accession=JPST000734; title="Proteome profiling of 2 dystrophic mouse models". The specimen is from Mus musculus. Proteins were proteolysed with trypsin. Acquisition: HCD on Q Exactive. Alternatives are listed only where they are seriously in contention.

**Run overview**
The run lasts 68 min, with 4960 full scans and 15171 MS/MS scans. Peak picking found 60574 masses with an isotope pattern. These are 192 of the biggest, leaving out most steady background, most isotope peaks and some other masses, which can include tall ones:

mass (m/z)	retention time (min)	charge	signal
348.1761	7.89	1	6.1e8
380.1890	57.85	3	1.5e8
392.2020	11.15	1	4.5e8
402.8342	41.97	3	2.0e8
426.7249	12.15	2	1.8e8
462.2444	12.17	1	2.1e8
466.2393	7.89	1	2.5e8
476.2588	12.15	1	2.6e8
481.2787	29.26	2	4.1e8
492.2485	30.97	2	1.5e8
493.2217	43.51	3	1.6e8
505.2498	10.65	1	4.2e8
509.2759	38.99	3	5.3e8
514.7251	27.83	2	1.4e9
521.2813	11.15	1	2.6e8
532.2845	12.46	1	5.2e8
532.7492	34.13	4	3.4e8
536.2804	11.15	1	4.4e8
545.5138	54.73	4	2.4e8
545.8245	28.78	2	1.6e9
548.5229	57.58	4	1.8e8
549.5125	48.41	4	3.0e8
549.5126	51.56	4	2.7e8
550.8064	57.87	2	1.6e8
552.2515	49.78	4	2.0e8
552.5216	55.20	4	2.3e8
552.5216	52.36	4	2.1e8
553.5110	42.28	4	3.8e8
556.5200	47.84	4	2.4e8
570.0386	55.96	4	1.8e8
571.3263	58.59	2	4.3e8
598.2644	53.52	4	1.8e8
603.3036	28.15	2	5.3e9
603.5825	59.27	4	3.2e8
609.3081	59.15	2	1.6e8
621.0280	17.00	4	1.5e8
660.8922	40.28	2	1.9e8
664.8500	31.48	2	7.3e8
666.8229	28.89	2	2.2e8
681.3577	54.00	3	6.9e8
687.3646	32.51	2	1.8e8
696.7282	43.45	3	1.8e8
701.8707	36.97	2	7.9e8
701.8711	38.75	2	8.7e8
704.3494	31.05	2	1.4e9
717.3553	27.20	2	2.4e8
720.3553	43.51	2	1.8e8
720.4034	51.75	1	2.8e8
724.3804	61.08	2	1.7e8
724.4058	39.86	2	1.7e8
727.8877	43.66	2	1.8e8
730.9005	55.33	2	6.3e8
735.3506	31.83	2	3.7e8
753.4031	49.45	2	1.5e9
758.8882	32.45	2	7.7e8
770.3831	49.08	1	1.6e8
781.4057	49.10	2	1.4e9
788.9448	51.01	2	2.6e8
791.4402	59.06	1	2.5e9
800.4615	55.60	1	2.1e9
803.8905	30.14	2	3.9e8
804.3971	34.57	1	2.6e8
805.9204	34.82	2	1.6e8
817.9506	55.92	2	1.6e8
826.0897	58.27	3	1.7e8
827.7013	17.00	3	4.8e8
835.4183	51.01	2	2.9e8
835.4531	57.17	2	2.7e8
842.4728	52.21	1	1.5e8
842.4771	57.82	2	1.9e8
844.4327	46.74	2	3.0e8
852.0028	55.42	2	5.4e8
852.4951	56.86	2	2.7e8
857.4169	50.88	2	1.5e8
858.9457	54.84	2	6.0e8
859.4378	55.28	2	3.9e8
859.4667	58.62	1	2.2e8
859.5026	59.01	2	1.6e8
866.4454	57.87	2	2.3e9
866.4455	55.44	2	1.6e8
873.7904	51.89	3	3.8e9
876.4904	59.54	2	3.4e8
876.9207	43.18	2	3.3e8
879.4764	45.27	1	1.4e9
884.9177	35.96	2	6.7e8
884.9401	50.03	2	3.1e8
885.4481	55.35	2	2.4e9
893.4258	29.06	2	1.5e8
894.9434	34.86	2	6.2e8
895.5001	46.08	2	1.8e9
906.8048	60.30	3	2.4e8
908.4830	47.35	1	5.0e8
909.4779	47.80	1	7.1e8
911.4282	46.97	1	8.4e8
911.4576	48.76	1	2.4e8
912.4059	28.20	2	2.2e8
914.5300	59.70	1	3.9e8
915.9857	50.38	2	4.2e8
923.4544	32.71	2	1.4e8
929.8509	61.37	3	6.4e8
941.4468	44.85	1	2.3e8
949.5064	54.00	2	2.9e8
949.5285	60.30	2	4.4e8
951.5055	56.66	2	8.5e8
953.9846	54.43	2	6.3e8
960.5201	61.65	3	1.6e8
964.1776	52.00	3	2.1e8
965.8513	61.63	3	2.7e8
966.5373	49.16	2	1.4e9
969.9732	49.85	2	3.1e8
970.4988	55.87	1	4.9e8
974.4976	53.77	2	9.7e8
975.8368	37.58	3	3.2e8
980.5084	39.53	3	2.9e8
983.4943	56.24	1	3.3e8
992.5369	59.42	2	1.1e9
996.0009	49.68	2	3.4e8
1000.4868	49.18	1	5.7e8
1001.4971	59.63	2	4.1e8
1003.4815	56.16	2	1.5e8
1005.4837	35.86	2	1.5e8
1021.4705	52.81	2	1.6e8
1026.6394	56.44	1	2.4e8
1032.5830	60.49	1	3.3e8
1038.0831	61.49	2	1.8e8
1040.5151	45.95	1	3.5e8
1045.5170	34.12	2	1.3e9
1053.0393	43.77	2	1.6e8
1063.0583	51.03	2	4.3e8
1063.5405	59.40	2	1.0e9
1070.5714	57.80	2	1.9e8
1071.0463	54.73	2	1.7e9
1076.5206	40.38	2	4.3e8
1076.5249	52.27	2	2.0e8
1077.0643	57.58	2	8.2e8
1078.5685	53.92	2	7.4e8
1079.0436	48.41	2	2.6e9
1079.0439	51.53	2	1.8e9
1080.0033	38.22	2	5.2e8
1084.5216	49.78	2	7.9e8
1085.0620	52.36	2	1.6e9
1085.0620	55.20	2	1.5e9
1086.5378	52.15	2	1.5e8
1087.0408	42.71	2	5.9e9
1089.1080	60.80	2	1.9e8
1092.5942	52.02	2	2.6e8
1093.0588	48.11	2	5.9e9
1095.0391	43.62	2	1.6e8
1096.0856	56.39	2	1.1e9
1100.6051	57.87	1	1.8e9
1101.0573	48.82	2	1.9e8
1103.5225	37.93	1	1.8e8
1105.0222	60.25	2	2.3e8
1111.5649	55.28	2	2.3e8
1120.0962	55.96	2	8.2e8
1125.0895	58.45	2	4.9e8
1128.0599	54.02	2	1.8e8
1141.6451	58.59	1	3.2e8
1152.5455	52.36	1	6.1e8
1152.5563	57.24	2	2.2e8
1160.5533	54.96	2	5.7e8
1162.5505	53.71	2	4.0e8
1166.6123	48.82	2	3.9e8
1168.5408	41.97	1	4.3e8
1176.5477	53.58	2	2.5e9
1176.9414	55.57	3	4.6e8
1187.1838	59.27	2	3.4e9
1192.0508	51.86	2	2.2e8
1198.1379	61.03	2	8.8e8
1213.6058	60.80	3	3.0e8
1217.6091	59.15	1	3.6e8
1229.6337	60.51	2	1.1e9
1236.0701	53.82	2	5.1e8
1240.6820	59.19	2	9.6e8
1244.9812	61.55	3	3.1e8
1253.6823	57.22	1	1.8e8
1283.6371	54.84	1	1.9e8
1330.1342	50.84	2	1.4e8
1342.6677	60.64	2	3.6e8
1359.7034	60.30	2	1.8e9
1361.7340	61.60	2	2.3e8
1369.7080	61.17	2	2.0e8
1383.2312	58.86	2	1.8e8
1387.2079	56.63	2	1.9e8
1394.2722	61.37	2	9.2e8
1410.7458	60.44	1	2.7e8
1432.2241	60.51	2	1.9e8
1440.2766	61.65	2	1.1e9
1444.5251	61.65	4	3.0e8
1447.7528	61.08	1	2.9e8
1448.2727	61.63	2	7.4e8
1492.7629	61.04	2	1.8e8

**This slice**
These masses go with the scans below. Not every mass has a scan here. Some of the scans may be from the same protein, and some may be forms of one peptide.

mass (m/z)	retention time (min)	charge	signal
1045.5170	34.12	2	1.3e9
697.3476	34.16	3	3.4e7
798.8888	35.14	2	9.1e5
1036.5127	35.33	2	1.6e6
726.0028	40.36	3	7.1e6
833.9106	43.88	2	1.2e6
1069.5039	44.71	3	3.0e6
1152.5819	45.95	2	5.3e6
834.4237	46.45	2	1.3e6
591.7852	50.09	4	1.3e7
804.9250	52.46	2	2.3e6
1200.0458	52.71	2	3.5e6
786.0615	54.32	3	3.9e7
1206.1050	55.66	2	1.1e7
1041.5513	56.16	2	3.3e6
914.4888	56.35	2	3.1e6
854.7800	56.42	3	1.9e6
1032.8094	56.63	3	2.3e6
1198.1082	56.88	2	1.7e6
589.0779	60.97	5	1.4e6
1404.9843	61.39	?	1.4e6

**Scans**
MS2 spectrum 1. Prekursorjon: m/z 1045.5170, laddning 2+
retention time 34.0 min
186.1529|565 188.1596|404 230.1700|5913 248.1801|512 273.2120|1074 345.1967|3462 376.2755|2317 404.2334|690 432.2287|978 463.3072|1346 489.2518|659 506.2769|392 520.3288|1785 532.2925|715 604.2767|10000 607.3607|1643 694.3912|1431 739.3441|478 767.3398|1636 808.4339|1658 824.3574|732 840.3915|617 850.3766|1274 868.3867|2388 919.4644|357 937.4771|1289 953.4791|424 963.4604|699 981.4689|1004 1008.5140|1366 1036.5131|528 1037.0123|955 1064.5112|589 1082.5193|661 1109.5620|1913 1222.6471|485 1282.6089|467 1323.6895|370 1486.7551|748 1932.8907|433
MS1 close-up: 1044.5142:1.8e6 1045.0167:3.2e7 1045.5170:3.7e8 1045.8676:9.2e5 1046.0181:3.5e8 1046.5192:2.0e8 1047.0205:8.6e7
Putative IDs:
1. [+229.1629]-DSGDYTITAENSSGSK[+229.1629] (prob. 99%)
Peaks accounted for: 230.1700 (tag ion); 345.1967 (b1); 376.2755 (y1); 404.2334 (a2); 432.2287 (b2); 463.3072 (y2); 489.2518 (b3); 520.3288 (y3); 604.2767 (b4); 607.3607 (y4); 694.3912 (y5); 739.3441 (a5); 767.3398 (b5); 808.4339 (y6); 840.3915 (a6); 850.3766 (b6-18); 868.3867 (b6); 919.4644 (y7-18); 937.4771 (y7); 953.4791 (a7); 963.4604 (b7-18); 981.4689 (b7); 1008.5140 (y8); 1036.5131 (precursor-18^2); 1037.0123 (precursor-17^2); 1064.5112 (b8-18); 1082.5193 (b8); 1109.5620 (y9); 1222.6471 (y10); 1282.6089 (b10); 1323.6895 (y11); 1486.7551 (y12)

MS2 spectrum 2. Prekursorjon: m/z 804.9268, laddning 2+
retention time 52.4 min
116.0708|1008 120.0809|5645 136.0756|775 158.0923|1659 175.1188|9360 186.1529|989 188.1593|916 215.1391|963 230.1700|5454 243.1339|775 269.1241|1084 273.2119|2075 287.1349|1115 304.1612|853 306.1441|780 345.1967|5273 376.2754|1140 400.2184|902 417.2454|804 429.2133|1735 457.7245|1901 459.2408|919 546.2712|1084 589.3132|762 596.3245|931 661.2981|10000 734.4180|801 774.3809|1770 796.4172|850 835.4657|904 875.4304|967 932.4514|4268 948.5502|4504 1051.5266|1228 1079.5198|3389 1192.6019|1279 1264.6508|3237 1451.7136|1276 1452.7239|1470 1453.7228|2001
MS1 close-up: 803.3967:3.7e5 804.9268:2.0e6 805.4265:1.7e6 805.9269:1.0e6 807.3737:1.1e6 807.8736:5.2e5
Putative IDs:
1. [+229.1629]-DGGSDITGFIIER (prob. 99%)
Peaks accounted for: 120.0809 (imm(F)); 158.0923 (y1-17); 175.1188 (y1); 215.1391 (IT internal); 230.1700 (tag ion); 243.1339 (IE internal); 287.1349 (y2-17); 304.1612 (y2); 306.1441 (TGF internal); 345.1967 (b1); 400.2184 (y3-17); 417.2454 (y3); 459.2408 (b3); 546.2712 (b4); 661.2981 (b5); 734.4180 (y6); 774.3809 (b6); 796.4172 (precursor-17^2); 835.4657 (y7); 875.4304 (b7); 932.4514 (b8); 948.5502 (y8); 1051.5266 (a9); 1079.5198 (b9); 1192.6019 (b10); 1264.6508 (y12)

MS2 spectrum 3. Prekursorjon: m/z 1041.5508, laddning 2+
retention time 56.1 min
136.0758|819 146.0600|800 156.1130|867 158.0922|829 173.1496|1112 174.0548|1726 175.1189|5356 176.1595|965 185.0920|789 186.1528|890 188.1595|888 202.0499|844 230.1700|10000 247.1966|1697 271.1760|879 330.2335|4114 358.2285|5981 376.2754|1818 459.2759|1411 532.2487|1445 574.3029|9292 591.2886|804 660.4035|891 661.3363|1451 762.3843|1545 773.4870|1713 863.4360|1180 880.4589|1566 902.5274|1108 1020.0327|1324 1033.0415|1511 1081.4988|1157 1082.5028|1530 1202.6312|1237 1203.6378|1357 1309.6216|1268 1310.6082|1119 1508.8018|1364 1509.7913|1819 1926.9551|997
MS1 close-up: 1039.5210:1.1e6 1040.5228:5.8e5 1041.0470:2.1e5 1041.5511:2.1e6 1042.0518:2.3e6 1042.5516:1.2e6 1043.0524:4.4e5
Putative IDs:
1. [+229.1629]-QTDSTTW[+31.9898]VELATTVIR (prob. 90%)
Peaks accounted for: 158.0922 (y1-17); 175.1189 (y1); 230.1700 (tag ion); 271.1760 (y2-17); 330.2335 (a1); 358.2285 (b1); 459.2759 (b2); 574.3029 (b3); 660.4035 (y6); 661.3363 (b4); 762.3843 (b5); 773.4870 (y7); 863.4360 (b6); 902.5274 (y8); 1033.0415 (precursor-17^2); 1081.4988 (b7); 1082.5028 (b7 M+1); 1202.6312 (y10-17); 1203.6378 (y10-17 M+1); 1309.6216 (b9); 1508.8018 (y13)

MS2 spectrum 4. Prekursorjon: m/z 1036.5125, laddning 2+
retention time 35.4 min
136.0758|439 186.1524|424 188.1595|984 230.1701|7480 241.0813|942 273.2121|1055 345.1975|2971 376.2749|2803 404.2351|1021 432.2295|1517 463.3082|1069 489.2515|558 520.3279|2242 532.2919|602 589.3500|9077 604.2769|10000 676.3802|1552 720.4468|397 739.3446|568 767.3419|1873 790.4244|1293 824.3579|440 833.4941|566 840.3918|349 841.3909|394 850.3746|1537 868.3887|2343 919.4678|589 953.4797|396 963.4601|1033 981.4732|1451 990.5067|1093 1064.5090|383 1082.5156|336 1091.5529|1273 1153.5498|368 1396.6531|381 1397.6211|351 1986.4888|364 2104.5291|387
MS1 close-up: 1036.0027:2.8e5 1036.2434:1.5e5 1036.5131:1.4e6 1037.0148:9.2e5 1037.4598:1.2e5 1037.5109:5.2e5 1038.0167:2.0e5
Relative to scan 1, the neutral mass is about 18.01 Da lighter. The peaks in common include that scan's b4, b5, b6, b7, b8, y1, y2 and y3. Shifted by that mass: scan 1's y4 to 589.3500, y5 to 676.3802, y6 to 790.4244, y7 to 919.4678, y8 to 990.5067.
Putative IDs:
1. [+229.1629]-DSGDYTITAENSS[-18.0106]GSK[+229.1629] (prob. 85%)
2. [+229.1629]-DSGDYTITAENS[-18.0106]SGSK[+229.1629] (prob. 5%)
Positional isomers that this scan does not fully resolve.
Fragments explained for the first candidate: 136.0758 (imm(Y)); 230.1701 (tag ion); 345.1975 (b1); 376.2749 (y1); 404.2351 (a2); 432.2295 (b2); 463.3082 (y2); 489.2515 (b3); 520.3279 (y3); 589.3500 (y4); 604.2769 (b4); 676.3802 (y5); 739.3446 (a5); 767.3419 (b5); 790.4244 (y6); 840.3918 (a6); 850.3746 (b6-18); 868.3887 (b6); 919.4678 (y7); 953.4797 (a7); 963.4601 (b7-18); 981.4732 (b7); 990.5067 (y8); 1064.5090 (b8-18); 1082.5156 (b8); 1091.5529 (y9); 1153.5498 (b9); 1396.6531 (b11)

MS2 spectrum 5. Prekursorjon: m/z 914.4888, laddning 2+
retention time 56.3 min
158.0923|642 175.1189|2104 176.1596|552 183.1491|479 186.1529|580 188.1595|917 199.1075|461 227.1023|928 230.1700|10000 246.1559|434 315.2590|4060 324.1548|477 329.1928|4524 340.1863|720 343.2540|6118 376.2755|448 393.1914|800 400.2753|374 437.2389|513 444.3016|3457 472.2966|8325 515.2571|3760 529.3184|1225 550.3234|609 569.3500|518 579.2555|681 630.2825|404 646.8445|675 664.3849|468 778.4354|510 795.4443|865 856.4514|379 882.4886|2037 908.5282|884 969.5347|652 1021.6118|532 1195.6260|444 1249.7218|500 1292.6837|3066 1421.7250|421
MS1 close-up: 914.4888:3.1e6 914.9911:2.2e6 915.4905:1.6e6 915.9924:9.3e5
Putative IDs:
1. [+229.1629]-LEPPELILDAN[+0.9840]M[+15.9949]AR (prob. 95%)
Peaks accounted for: 158.0923 (y1-17); 175.1189 (y1); 199.1075 (EP-28 internal); 227.1023 (EP internal); 230.1700 (tag ion); 246.1559 (y2); 315.2590 (a1); 324.1548 (EPP internal); 329.1928 (y3-64); 340.1863 (PEL internal); 343.2540 (b1); 393.1914 (y3); 437.2389 (PPEL internal); 444.3016 (a2); 472.2966 (b2); 515.2571 (y5-64); 550.3234 (PPELI internal); 569.3500 (b3); 579.2555 (y5); 630.2825 (y6-64); 795.4443 (b5); 856.4514 (y8-64); 882.4886 (precursor-64^2); 908.5282 (b6); 969.5347 (y9-64); 1021.6118 (b7); 1195.6260 (y11-64); 1249.7218 (b9); 1292.6837 (y12-64); 1421.7250 (y13-64)

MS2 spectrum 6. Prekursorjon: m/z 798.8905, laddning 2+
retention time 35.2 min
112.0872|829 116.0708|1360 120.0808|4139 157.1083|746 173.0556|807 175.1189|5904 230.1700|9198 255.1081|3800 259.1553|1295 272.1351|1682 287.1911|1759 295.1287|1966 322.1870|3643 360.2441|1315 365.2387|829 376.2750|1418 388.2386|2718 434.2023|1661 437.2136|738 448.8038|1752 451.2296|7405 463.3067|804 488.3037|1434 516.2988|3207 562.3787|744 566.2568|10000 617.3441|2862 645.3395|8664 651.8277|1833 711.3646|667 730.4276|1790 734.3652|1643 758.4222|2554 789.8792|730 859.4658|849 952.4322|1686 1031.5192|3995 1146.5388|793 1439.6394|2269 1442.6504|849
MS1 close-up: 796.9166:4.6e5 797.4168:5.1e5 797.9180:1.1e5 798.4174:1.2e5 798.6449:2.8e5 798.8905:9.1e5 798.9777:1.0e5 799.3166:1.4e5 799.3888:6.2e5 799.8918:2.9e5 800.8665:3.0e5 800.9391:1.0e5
Putative IDs:
1. [+229.1629]-GTQEITGDDRFE (prob. 99%)
Peaks accounted for: 112.0872 (imm(R-17)); 120.0808 (imm(F)); 173.0556 (GD internal); 230.1700 (tag ion); 272.1351 (DR internal); 287.1911 (b1); 295.1287 (y2); 360.2441 (a2); 388.2386 (b2); 434.2023 (y3-17); 451.2296 (y3); 488.3037 (a3); 516.2988 (b3); 566.2568 (y4); 617.3441 (a4); 645.3395 (b4); 651.8277 (b10^2); 730.4276 (a5); 758.4222 (b5); 789.8792 (precursor-18^2); 859.4658 (b6); 952.4322 (y8); 1031.5192 (b8); 1146.5388 (b9)

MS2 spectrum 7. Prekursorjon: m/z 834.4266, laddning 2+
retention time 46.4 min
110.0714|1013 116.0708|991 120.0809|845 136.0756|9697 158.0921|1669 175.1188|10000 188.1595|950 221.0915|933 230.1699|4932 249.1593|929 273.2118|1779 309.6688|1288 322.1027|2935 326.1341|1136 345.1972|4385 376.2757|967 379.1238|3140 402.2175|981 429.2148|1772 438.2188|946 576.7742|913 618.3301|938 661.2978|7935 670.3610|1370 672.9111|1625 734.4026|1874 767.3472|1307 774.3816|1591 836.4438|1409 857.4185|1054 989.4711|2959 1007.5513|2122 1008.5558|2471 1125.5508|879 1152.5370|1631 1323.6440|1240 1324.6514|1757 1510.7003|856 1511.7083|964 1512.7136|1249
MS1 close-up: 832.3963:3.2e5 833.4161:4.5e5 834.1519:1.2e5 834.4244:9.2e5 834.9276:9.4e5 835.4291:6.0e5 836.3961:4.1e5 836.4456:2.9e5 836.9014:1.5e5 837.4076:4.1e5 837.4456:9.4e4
Putative IDs:
1. [+229.1629]-DGGSDITNYIVER (prob. 99%)
Peaks accounted for: 136.0756 (imm(Y)); 158.0921 (y1-17); 175.1188 (y1); 230.1699 (tag ion); 345.1972 (b1); 402.2175 (b2); 661.2978 (b5); 774.3816 (b6); 857.4185 (b7-18); 989.4711 (b8); 1007.5513 (y8); 1008.5558 (y8 M+1); 1152.5370 (b9); 1323.6440 (y12); 1324.6514 (y12 M+1)

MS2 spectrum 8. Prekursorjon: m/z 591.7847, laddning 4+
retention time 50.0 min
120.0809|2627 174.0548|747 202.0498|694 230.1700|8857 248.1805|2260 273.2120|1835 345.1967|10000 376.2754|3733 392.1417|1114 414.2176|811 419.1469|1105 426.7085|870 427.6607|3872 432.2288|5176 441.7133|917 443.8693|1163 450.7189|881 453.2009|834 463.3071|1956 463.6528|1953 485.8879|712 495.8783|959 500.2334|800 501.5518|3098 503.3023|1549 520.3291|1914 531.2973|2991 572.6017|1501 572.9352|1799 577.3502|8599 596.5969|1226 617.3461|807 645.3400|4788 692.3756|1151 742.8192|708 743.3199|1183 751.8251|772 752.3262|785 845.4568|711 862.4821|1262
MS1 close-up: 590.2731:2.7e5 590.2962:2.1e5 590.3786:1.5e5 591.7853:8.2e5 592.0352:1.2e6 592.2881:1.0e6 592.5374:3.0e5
Putative IDs:
1. [+229.1629]-DSM[+15.9949]EVQ[+0.9840]WHEPVSDGGSK[+229.1629] as its M+1 isotope (prob. 65%)
2. [+229.1629]-DSM[+15.9949]EVQWHEPVSDGGSK[+229.1629] as its M+2 isotope (prob. 5%)
The extra dalton could be deamidation or an isotope peak.
Fragments explained for the first candidate: 230.1700 (tag ion); 345.1967 (b1); 376.2754 (y1); 414.2176 (b2-18); 432.2288 (b2); 463.3071 (y2); 503.3023 (y3-17); 520.3291 (y3); 577.3502 (y4); 692.3756 (y5)

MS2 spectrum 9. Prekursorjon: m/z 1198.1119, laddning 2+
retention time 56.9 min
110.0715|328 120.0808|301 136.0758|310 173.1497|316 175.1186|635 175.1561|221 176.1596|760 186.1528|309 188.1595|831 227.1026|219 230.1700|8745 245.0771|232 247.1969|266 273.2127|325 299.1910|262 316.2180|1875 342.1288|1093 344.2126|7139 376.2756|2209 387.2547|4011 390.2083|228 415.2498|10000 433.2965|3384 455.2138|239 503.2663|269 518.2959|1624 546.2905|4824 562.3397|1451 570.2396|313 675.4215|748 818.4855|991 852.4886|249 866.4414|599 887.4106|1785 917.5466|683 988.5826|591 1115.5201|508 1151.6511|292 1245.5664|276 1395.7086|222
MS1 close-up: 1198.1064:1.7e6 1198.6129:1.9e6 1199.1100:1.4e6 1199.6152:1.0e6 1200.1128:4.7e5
Putative IDs:
1. [+229.1629]-NAMPEDIDEYAVE[+14.0157]IEGK[+229.1629] (prob. 90%)
Peaks accounted for: 136.0758 (imm(Y)); 227.1026 (PE internal); 230.1700 (tag ion); 245.0771 (ED internal); 316.2180 (a1); 342.1288 (PED internal); 344.2126 (b1); 376.2756 (y1); 387.2547 (a2); 415.2498 (b2); 433.2965 (y2); 455.2138 (PEDI internal); 518.2959 (a3); 546.2905 (b3); 562.3397 (y3); 570.2396 (PEDID internal); 675.4215 (y4); 818.4855 (y5); 887.4106 (b6); 917.5466 (y6); 988.5826 (y7); 1115.5201 (b8); 1151.6511 (y8); 1395.7086 (y10)

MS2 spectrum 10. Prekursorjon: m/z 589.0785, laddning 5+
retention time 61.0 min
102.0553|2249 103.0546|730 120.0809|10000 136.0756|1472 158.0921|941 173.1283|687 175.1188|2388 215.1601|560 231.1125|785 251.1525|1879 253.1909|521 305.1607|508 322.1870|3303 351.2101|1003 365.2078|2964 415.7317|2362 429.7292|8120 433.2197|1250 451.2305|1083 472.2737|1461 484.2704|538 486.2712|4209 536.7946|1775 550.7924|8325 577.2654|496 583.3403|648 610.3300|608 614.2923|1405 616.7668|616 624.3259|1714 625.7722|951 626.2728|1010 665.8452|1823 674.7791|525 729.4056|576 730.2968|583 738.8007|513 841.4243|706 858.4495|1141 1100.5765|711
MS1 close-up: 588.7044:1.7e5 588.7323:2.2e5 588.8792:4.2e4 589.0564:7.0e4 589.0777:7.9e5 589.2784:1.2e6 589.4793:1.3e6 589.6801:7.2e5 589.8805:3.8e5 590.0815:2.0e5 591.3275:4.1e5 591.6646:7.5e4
Putative IDs:
1. [+229.1629]-RDVEELEFTVEDLIEGGEYEFR plus a calcium ion in place of two protons (+37.947 Da), site not determined (prob. 90%)
Peaks accounted for: 102.0553 (imm(E)); 120.0809 (imm(F)); 136.0756 (imm(Y)); 158.0921 (y1-17); 175.1188 (y1); 251.1525 (b2^2); 305.1607 (y2-17); 322.1870 (y2); 365.2078 (b4^2); 429.7292 (b5^2); 433.2197 (y3-18); 451.2305 (y3); 484.2704 (b2-17); 486.2712 (b6^2); 550.7924 (b7^2); 583.3403 (b3-17); 614.2923 (y4); 616.7668 (y10-18^2); 624.3259 (b8^2); 625.7722 (y10^2); 626.2728 (y10^2 M+1); 665.8452 (b9-18^2); 729.4056 (b4); 738.8007 (y12-18^2); 841.4243 (b5-17); 858.4495 (b5); 1100.5765 (b7)

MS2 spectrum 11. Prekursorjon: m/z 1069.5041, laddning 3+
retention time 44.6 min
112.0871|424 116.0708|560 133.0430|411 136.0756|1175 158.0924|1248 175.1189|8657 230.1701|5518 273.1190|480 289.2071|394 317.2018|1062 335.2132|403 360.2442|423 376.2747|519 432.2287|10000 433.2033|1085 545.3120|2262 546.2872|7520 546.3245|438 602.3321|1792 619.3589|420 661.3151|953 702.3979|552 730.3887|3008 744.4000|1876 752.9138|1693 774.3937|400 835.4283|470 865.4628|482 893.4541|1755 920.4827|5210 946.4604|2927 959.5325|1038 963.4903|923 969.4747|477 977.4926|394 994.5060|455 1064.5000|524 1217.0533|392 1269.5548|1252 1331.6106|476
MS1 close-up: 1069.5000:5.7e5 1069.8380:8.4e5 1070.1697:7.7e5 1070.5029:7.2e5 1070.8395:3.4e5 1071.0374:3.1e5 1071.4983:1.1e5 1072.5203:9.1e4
Putative IDs:
1. [+229.1629]-SDIGQYTC[+57.0215]DC[+57.0215]GTDQTSGK[+229.1629]LDIE[+14.0157]DR (prob. 85%)
Peaks accounted for: 112.0871 (imm(R-17)); 133.0430 (imm(C(cam))); 136.0756 (imm(Y)); 158.0924 (y1-17); 175.1189 (y1); 230.1701 (tag ion); 273.1190 (y2-17); 289.2071 (a1); 317.2018 (b1); 432.2287 (b2); 433.2033 (y3); 545.3120 (b3); 546.2872 (y4); 602.3321 (b4); 661.3151 (y5); 702.3979 (a5); 730.3887 (b5); 744.4000 (y11-17^2); 752.9138 (y11^2); 774.3937 (y6); 865.4628 (a6); 893.4541 (b6); 969.4747 (y15^2); 994.5060 (b7); 1217.0533 (b18^2); 1269.5548 (b9)

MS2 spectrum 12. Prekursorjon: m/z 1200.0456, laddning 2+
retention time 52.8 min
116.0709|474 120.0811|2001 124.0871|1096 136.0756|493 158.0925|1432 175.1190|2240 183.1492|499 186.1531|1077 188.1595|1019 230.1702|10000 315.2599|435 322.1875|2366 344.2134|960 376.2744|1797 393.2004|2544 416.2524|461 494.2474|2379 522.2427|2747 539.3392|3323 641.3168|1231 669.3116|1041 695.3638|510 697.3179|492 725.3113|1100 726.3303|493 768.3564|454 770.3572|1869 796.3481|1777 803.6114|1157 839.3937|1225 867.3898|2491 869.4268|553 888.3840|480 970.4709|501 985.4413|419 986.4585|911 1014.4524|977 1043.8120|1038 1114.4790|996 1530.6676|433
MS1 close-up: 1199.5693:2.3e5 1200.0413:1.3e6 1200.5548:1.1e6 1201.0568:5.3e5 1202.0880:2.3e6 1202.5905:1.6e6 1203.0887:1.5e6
Putative IDs:
1. [+229.1629]-M[+31.9898]EFTVTSLDENQEYEFR (prob. 90%)
Peaks accounted for: 120.0811 (imm(F)); 136.0756 (imm(Y)); 158.0925 (y1-17); 175.1190 (y1); 230.1702 (tag ion); 322.1875 (y2); 393.2004 (b1); 494.2474 (a2); 522.2427 (b2); 641.3168 (a3); 669.3116 (b3); 770.3572 (b4); 869.4268 (b5); 970.4709 (b6); 985.4413 (y7); 1114.4790 (y8); 1530.6676 (y12)

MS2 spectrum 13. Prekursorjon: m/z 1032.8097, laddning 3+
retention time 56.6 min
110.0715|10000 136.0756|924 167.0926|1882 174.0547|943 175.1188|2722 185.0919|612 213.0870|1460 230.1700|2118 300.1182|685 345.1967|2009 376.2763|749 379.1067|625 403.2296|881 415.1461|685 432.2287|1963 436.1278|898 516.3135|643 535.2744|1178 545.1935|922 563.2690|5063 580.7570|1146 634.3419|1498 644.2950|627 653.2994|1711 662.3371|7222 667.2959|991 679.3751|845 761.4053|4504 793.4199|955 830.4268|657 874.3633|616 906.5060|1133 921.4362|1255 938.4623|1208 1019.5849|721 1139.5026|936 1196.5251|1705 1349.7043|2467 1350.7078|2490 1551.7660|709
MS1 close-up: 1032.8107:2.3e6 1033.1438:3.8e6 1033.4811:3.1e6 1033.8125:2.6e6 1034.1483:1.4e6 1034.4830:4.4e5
Putative IDs:
1. [+229.1629]-DSMVVC[+57.0215]W[+31.9898]GHPDSDGGSEIINYIVER (prob. 90%)
Peaks accounted for: 110.0715 (imm(H)); 136.0756 (imm(Y)); 175.1188 (y1); 185.0919 (PD-28 internal); 213.0870 (PD internal); 230.1700 (tag ion); 300.1182 (PDS internal); 345.1967 (b1); 379.1067 (C[+57.0215]W[+31.9898] internal); 403.2296 (y3); 415.1461 (PDSD internal); 432.2287 (b2); 436.1278 (C[+57.0215]W[+31.9898]G internal); 516.3135 (y4); 535.2744 (a3); 563.2690 (b3); 634.3419 (a4); 662.3371 (b4); 667.2959 (b9^2); 679.3751 (y5); 761.4053 (b5); 793.4199 (y6); 874.3633 (b13^2); 906.5060 (y7); 921.4362 (b6); 1019.5849 (y8); 1139.5026 (b7); 1196.5251 (b8); 1349.7043 (y12); 1350.7078 (y12 M+1); 1551.7660 (y14)

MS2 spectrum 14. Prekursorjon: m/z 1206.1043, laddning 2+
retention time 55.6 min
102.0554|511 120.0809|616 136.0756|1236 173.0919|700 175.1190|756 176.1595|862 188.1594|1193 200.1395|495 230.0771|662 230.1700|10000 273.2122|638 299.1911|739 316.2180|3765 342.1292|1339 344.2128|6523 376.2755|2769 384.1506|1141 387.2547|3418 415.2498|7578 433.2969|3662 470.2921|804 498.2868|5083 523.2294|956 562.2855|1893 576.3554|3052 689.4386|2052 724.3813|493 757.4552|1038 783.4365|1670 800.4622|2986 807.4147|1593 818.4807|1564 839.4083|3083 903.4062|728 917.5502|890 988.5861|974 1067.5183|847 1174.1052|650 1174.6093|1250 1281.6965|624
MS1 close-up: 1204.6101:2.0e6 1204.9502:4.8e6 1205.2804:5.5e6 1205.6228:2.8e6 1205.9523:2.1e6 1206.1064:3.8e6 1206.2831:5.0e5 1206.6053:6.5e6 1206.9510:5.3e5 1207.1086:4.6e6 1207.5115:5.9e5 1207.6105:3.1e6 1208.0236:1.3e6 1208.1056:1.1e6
Relative to scan 9, the neutral mass is about 15.98 Da heavier. The peaks in common include that scan's b1, b2, y1, y2, y5, y6 and y7. Moved by the same mass: scan 9's b3 to 562.2855, b6 to 903.4062.
Putative IDs:
1. [+229.1629]-NAM[+15.9949]PEDIDEYAVEIE[+14.0157]GK[+229.1629] (prob. 90%)
Peaks accounted for: 102.0554 (imm(E)); 136.0756 (imm(Y)); 230.1700 (tag ion); 316.2180 (a1); 342.1292 (PED internal); 344.2128 (b1); 376.2755 (y1); 387.2547 (a2); 415.2498 (b2); 433.2969 (y2); 498.2868 (b3-64); 562.2855 (b3); 576.3554 (y3); 689.4386 (y4); 724.3813 (b5-64); 818.4807 (y5); 839.4083 (b6-64); 903.4062 (b6); 917.5502 (y6); 988.5861 (y7); 1067.5183 (b8-64); 1174.1052 (precursor-64^2); 1174.6093 (precursor-64^2 M+1)

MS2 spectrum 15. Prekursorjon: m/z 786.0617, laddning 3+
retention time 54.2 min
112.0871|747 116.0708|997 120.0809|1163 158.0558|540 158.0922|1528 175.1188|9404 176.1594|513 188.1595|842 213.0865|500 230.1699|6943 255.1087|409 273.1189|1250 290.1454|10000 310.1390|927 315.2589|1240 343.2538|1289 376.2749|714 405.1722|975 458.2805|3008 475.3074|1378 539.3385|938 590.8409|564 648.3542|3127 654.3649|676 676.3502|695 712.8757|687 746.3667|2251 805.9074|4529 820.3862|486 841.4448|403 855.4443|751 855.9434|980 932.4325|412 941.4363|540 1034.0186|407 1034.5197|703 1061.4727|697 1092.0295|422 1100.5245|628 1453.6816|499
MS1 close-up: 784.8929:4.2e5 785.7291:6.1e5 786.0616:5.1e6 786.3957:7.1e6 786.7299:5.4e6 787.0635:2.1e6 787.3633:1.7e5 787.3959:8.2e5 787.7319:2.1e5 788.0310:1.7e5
Putative IDs:
1. [+229.1629]-IDW[+31.9898]FK[+229.1629]DEADVLEDDR (prob. 90%)
Peaks accounted for: 112.0871 (imm(R-17)); 120.0809 (imm(F)); 158.0922 (y1-17); 175.1188 (y1); 230.1699 (tag ion); 273.1189 (y2-17); 290.1454 (y2); 315.2589 (a1); 343.2538 (b1); 405.1722 (y3); 458.2805 (b2); 590.8409 (b5^2); 648.3542 (b6^2); 676.3502 (b3); 712.8757 (b7^2); 746.3667 (y6); 805.9074 (b9^2); 855.4443 (b10^2); 855.9434 (b10^2 M+1); 932.4325 (y8); 941.4363 (y13-17^2); 1034.0186 (b13^2); 1034.5197 (b13^2 M+1); 1061.4727 (y9)

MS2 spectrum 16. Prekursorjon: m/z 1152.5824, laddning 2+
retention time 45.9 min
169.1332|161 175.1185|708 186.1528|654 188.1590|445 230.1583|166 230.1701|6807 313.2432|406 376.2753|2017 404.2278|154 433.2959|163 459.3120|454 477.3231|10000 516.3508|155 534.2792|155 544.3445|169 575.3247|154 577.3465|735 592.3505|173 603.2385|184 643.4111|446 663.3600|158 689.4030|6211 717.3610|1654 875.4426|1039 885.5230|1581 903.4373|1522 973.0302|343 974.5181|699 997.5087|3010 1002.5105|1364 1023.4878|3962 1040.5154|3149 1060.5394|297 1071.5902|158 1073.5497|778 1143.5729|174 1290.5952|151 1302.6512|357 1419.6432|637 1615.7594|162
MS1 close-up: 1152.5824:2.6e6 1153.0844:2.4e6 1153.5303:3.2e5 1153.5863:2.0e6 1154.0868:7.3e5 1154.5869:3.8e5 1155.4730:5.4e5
Putative IDs:
1. [+229.1629]-GSDK[+100.0160]WVAC[+57.0215]GEPVPDTK[+229.1629] (prob. 90%)
Peaks accounted for: 230.1701 (tag ion); 376.2753 (y1); 459.3120 (y2-18); 477.3231 (y2); 575.3247 (y3-17); 592.3505 (y3); 689.4030 (y4); 717.3610 (b4); 875.4426 (a5); 885.5230 (y6); 903.4373 (b5); 974.5181 (a6); 1002.5105 (b6); 1071.5902 (y8); 1073.5497 (b7); 1143.5729 (precursor-18^2); 1290.5952 (b9); 1302.6512 (y10); 1419.6432 (b10); 1615.7594 (b12)

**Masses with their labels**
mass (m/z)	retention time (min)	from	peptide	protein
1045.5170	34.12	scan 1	[+229.1629]-DSGDYTITAENSSGSK[+229.1629]	Ttn
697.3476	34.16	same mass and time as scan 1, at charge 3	[+229.1629]-DSGDYTITAENSSGSK[+229.1629]	Ttn
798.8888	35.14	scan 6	[+229.1629]-GTQEITGDDRFE	Ttn
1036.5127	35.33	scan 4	[+229.1629]-DSGDYTITAENSS[-18.0106]GSK[+229.1629] (site uncertain)	Ttn
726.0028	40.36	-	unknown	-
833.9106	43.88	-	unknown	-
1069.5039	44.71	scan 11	[+229.1629]-SDIGQYTC[+57.0215]DC[+57.0215]GTDQTSGK[+229.1629]LDIE[+14.0157]DR	Ttn
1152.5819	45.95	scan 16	[+229.1629]-GSDK[+100.0160]WVAC[+57.0215]GEPVPDTK[+229.1629]	Ttn
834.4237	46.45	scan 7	[+229.1629]-DGGSDITNYIVER	Ttn
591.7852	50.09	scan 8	[+229.1629]-DSM[+15.9949]EVQ[+0.9840]WHEPVSDGGSK[+229.1629] as its M+1 isotope (uncertain)	Ttn, if the peptide is right
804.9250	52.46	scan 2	[+229.1629]-DGGSDITGFIIER	Ttn
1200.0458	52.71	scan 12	[+229.1629]-M[+31.9898]EFTVTSLDENQEYEFR	Ttn
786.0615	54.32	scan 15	[+229.1629]-IDW[+31.9898]FK[+229.1629]DEADVLEDDR	Ttn
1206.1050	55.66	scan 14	[+229.1629]-NAM[+15.9949]PEDIDEYAVEIE[+14.0157]GK[+229.1629]	Ttn
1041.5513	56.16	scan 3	[+229.1629]-QTDSTTW[+31.9898]VELATTVIR	Ttn
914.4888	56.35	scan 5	[+229.1629]-LEPPELILDAN[+0.9840]M[+15.9949]AR	Ttn
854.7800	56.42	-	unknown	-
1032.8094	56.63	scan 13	[+229.1629]-DSMVVC[+57.0215]W[+31.9898]GHPDSDGGSEIINYIVER	Ttn
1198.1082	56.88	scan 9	[+229.1629]-NAMPEDIDEYAVE[+14.0157]IEGK[+229.1629]	Ttn
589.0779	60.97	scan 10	[+229.1629]-RDVEELEFTVEDLIEGGEYEFR and a calcium ion in place of two protons (+37.947 Da), position not fixed by the fragments	Ttn
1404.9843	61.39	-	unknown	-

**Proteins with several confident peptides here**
- Scans 1, 2, 3, 4, 5, 6, 7, 9, 10, 11, 12, 13, 14, 15 and 16: 13 peptides of Titin (Ttn, A2ASS6). These scans cover residues 13157-13173, 13664-13675, 13871-13894, 15419-15434, 17012-17024, 17858-17879, 18639-18653, 19002-19015, 20349-20365, 21151-21166, 22989-23004, 23458-23482 and 24453-24465 of its 35213 residues. Scan 8 may belong here too.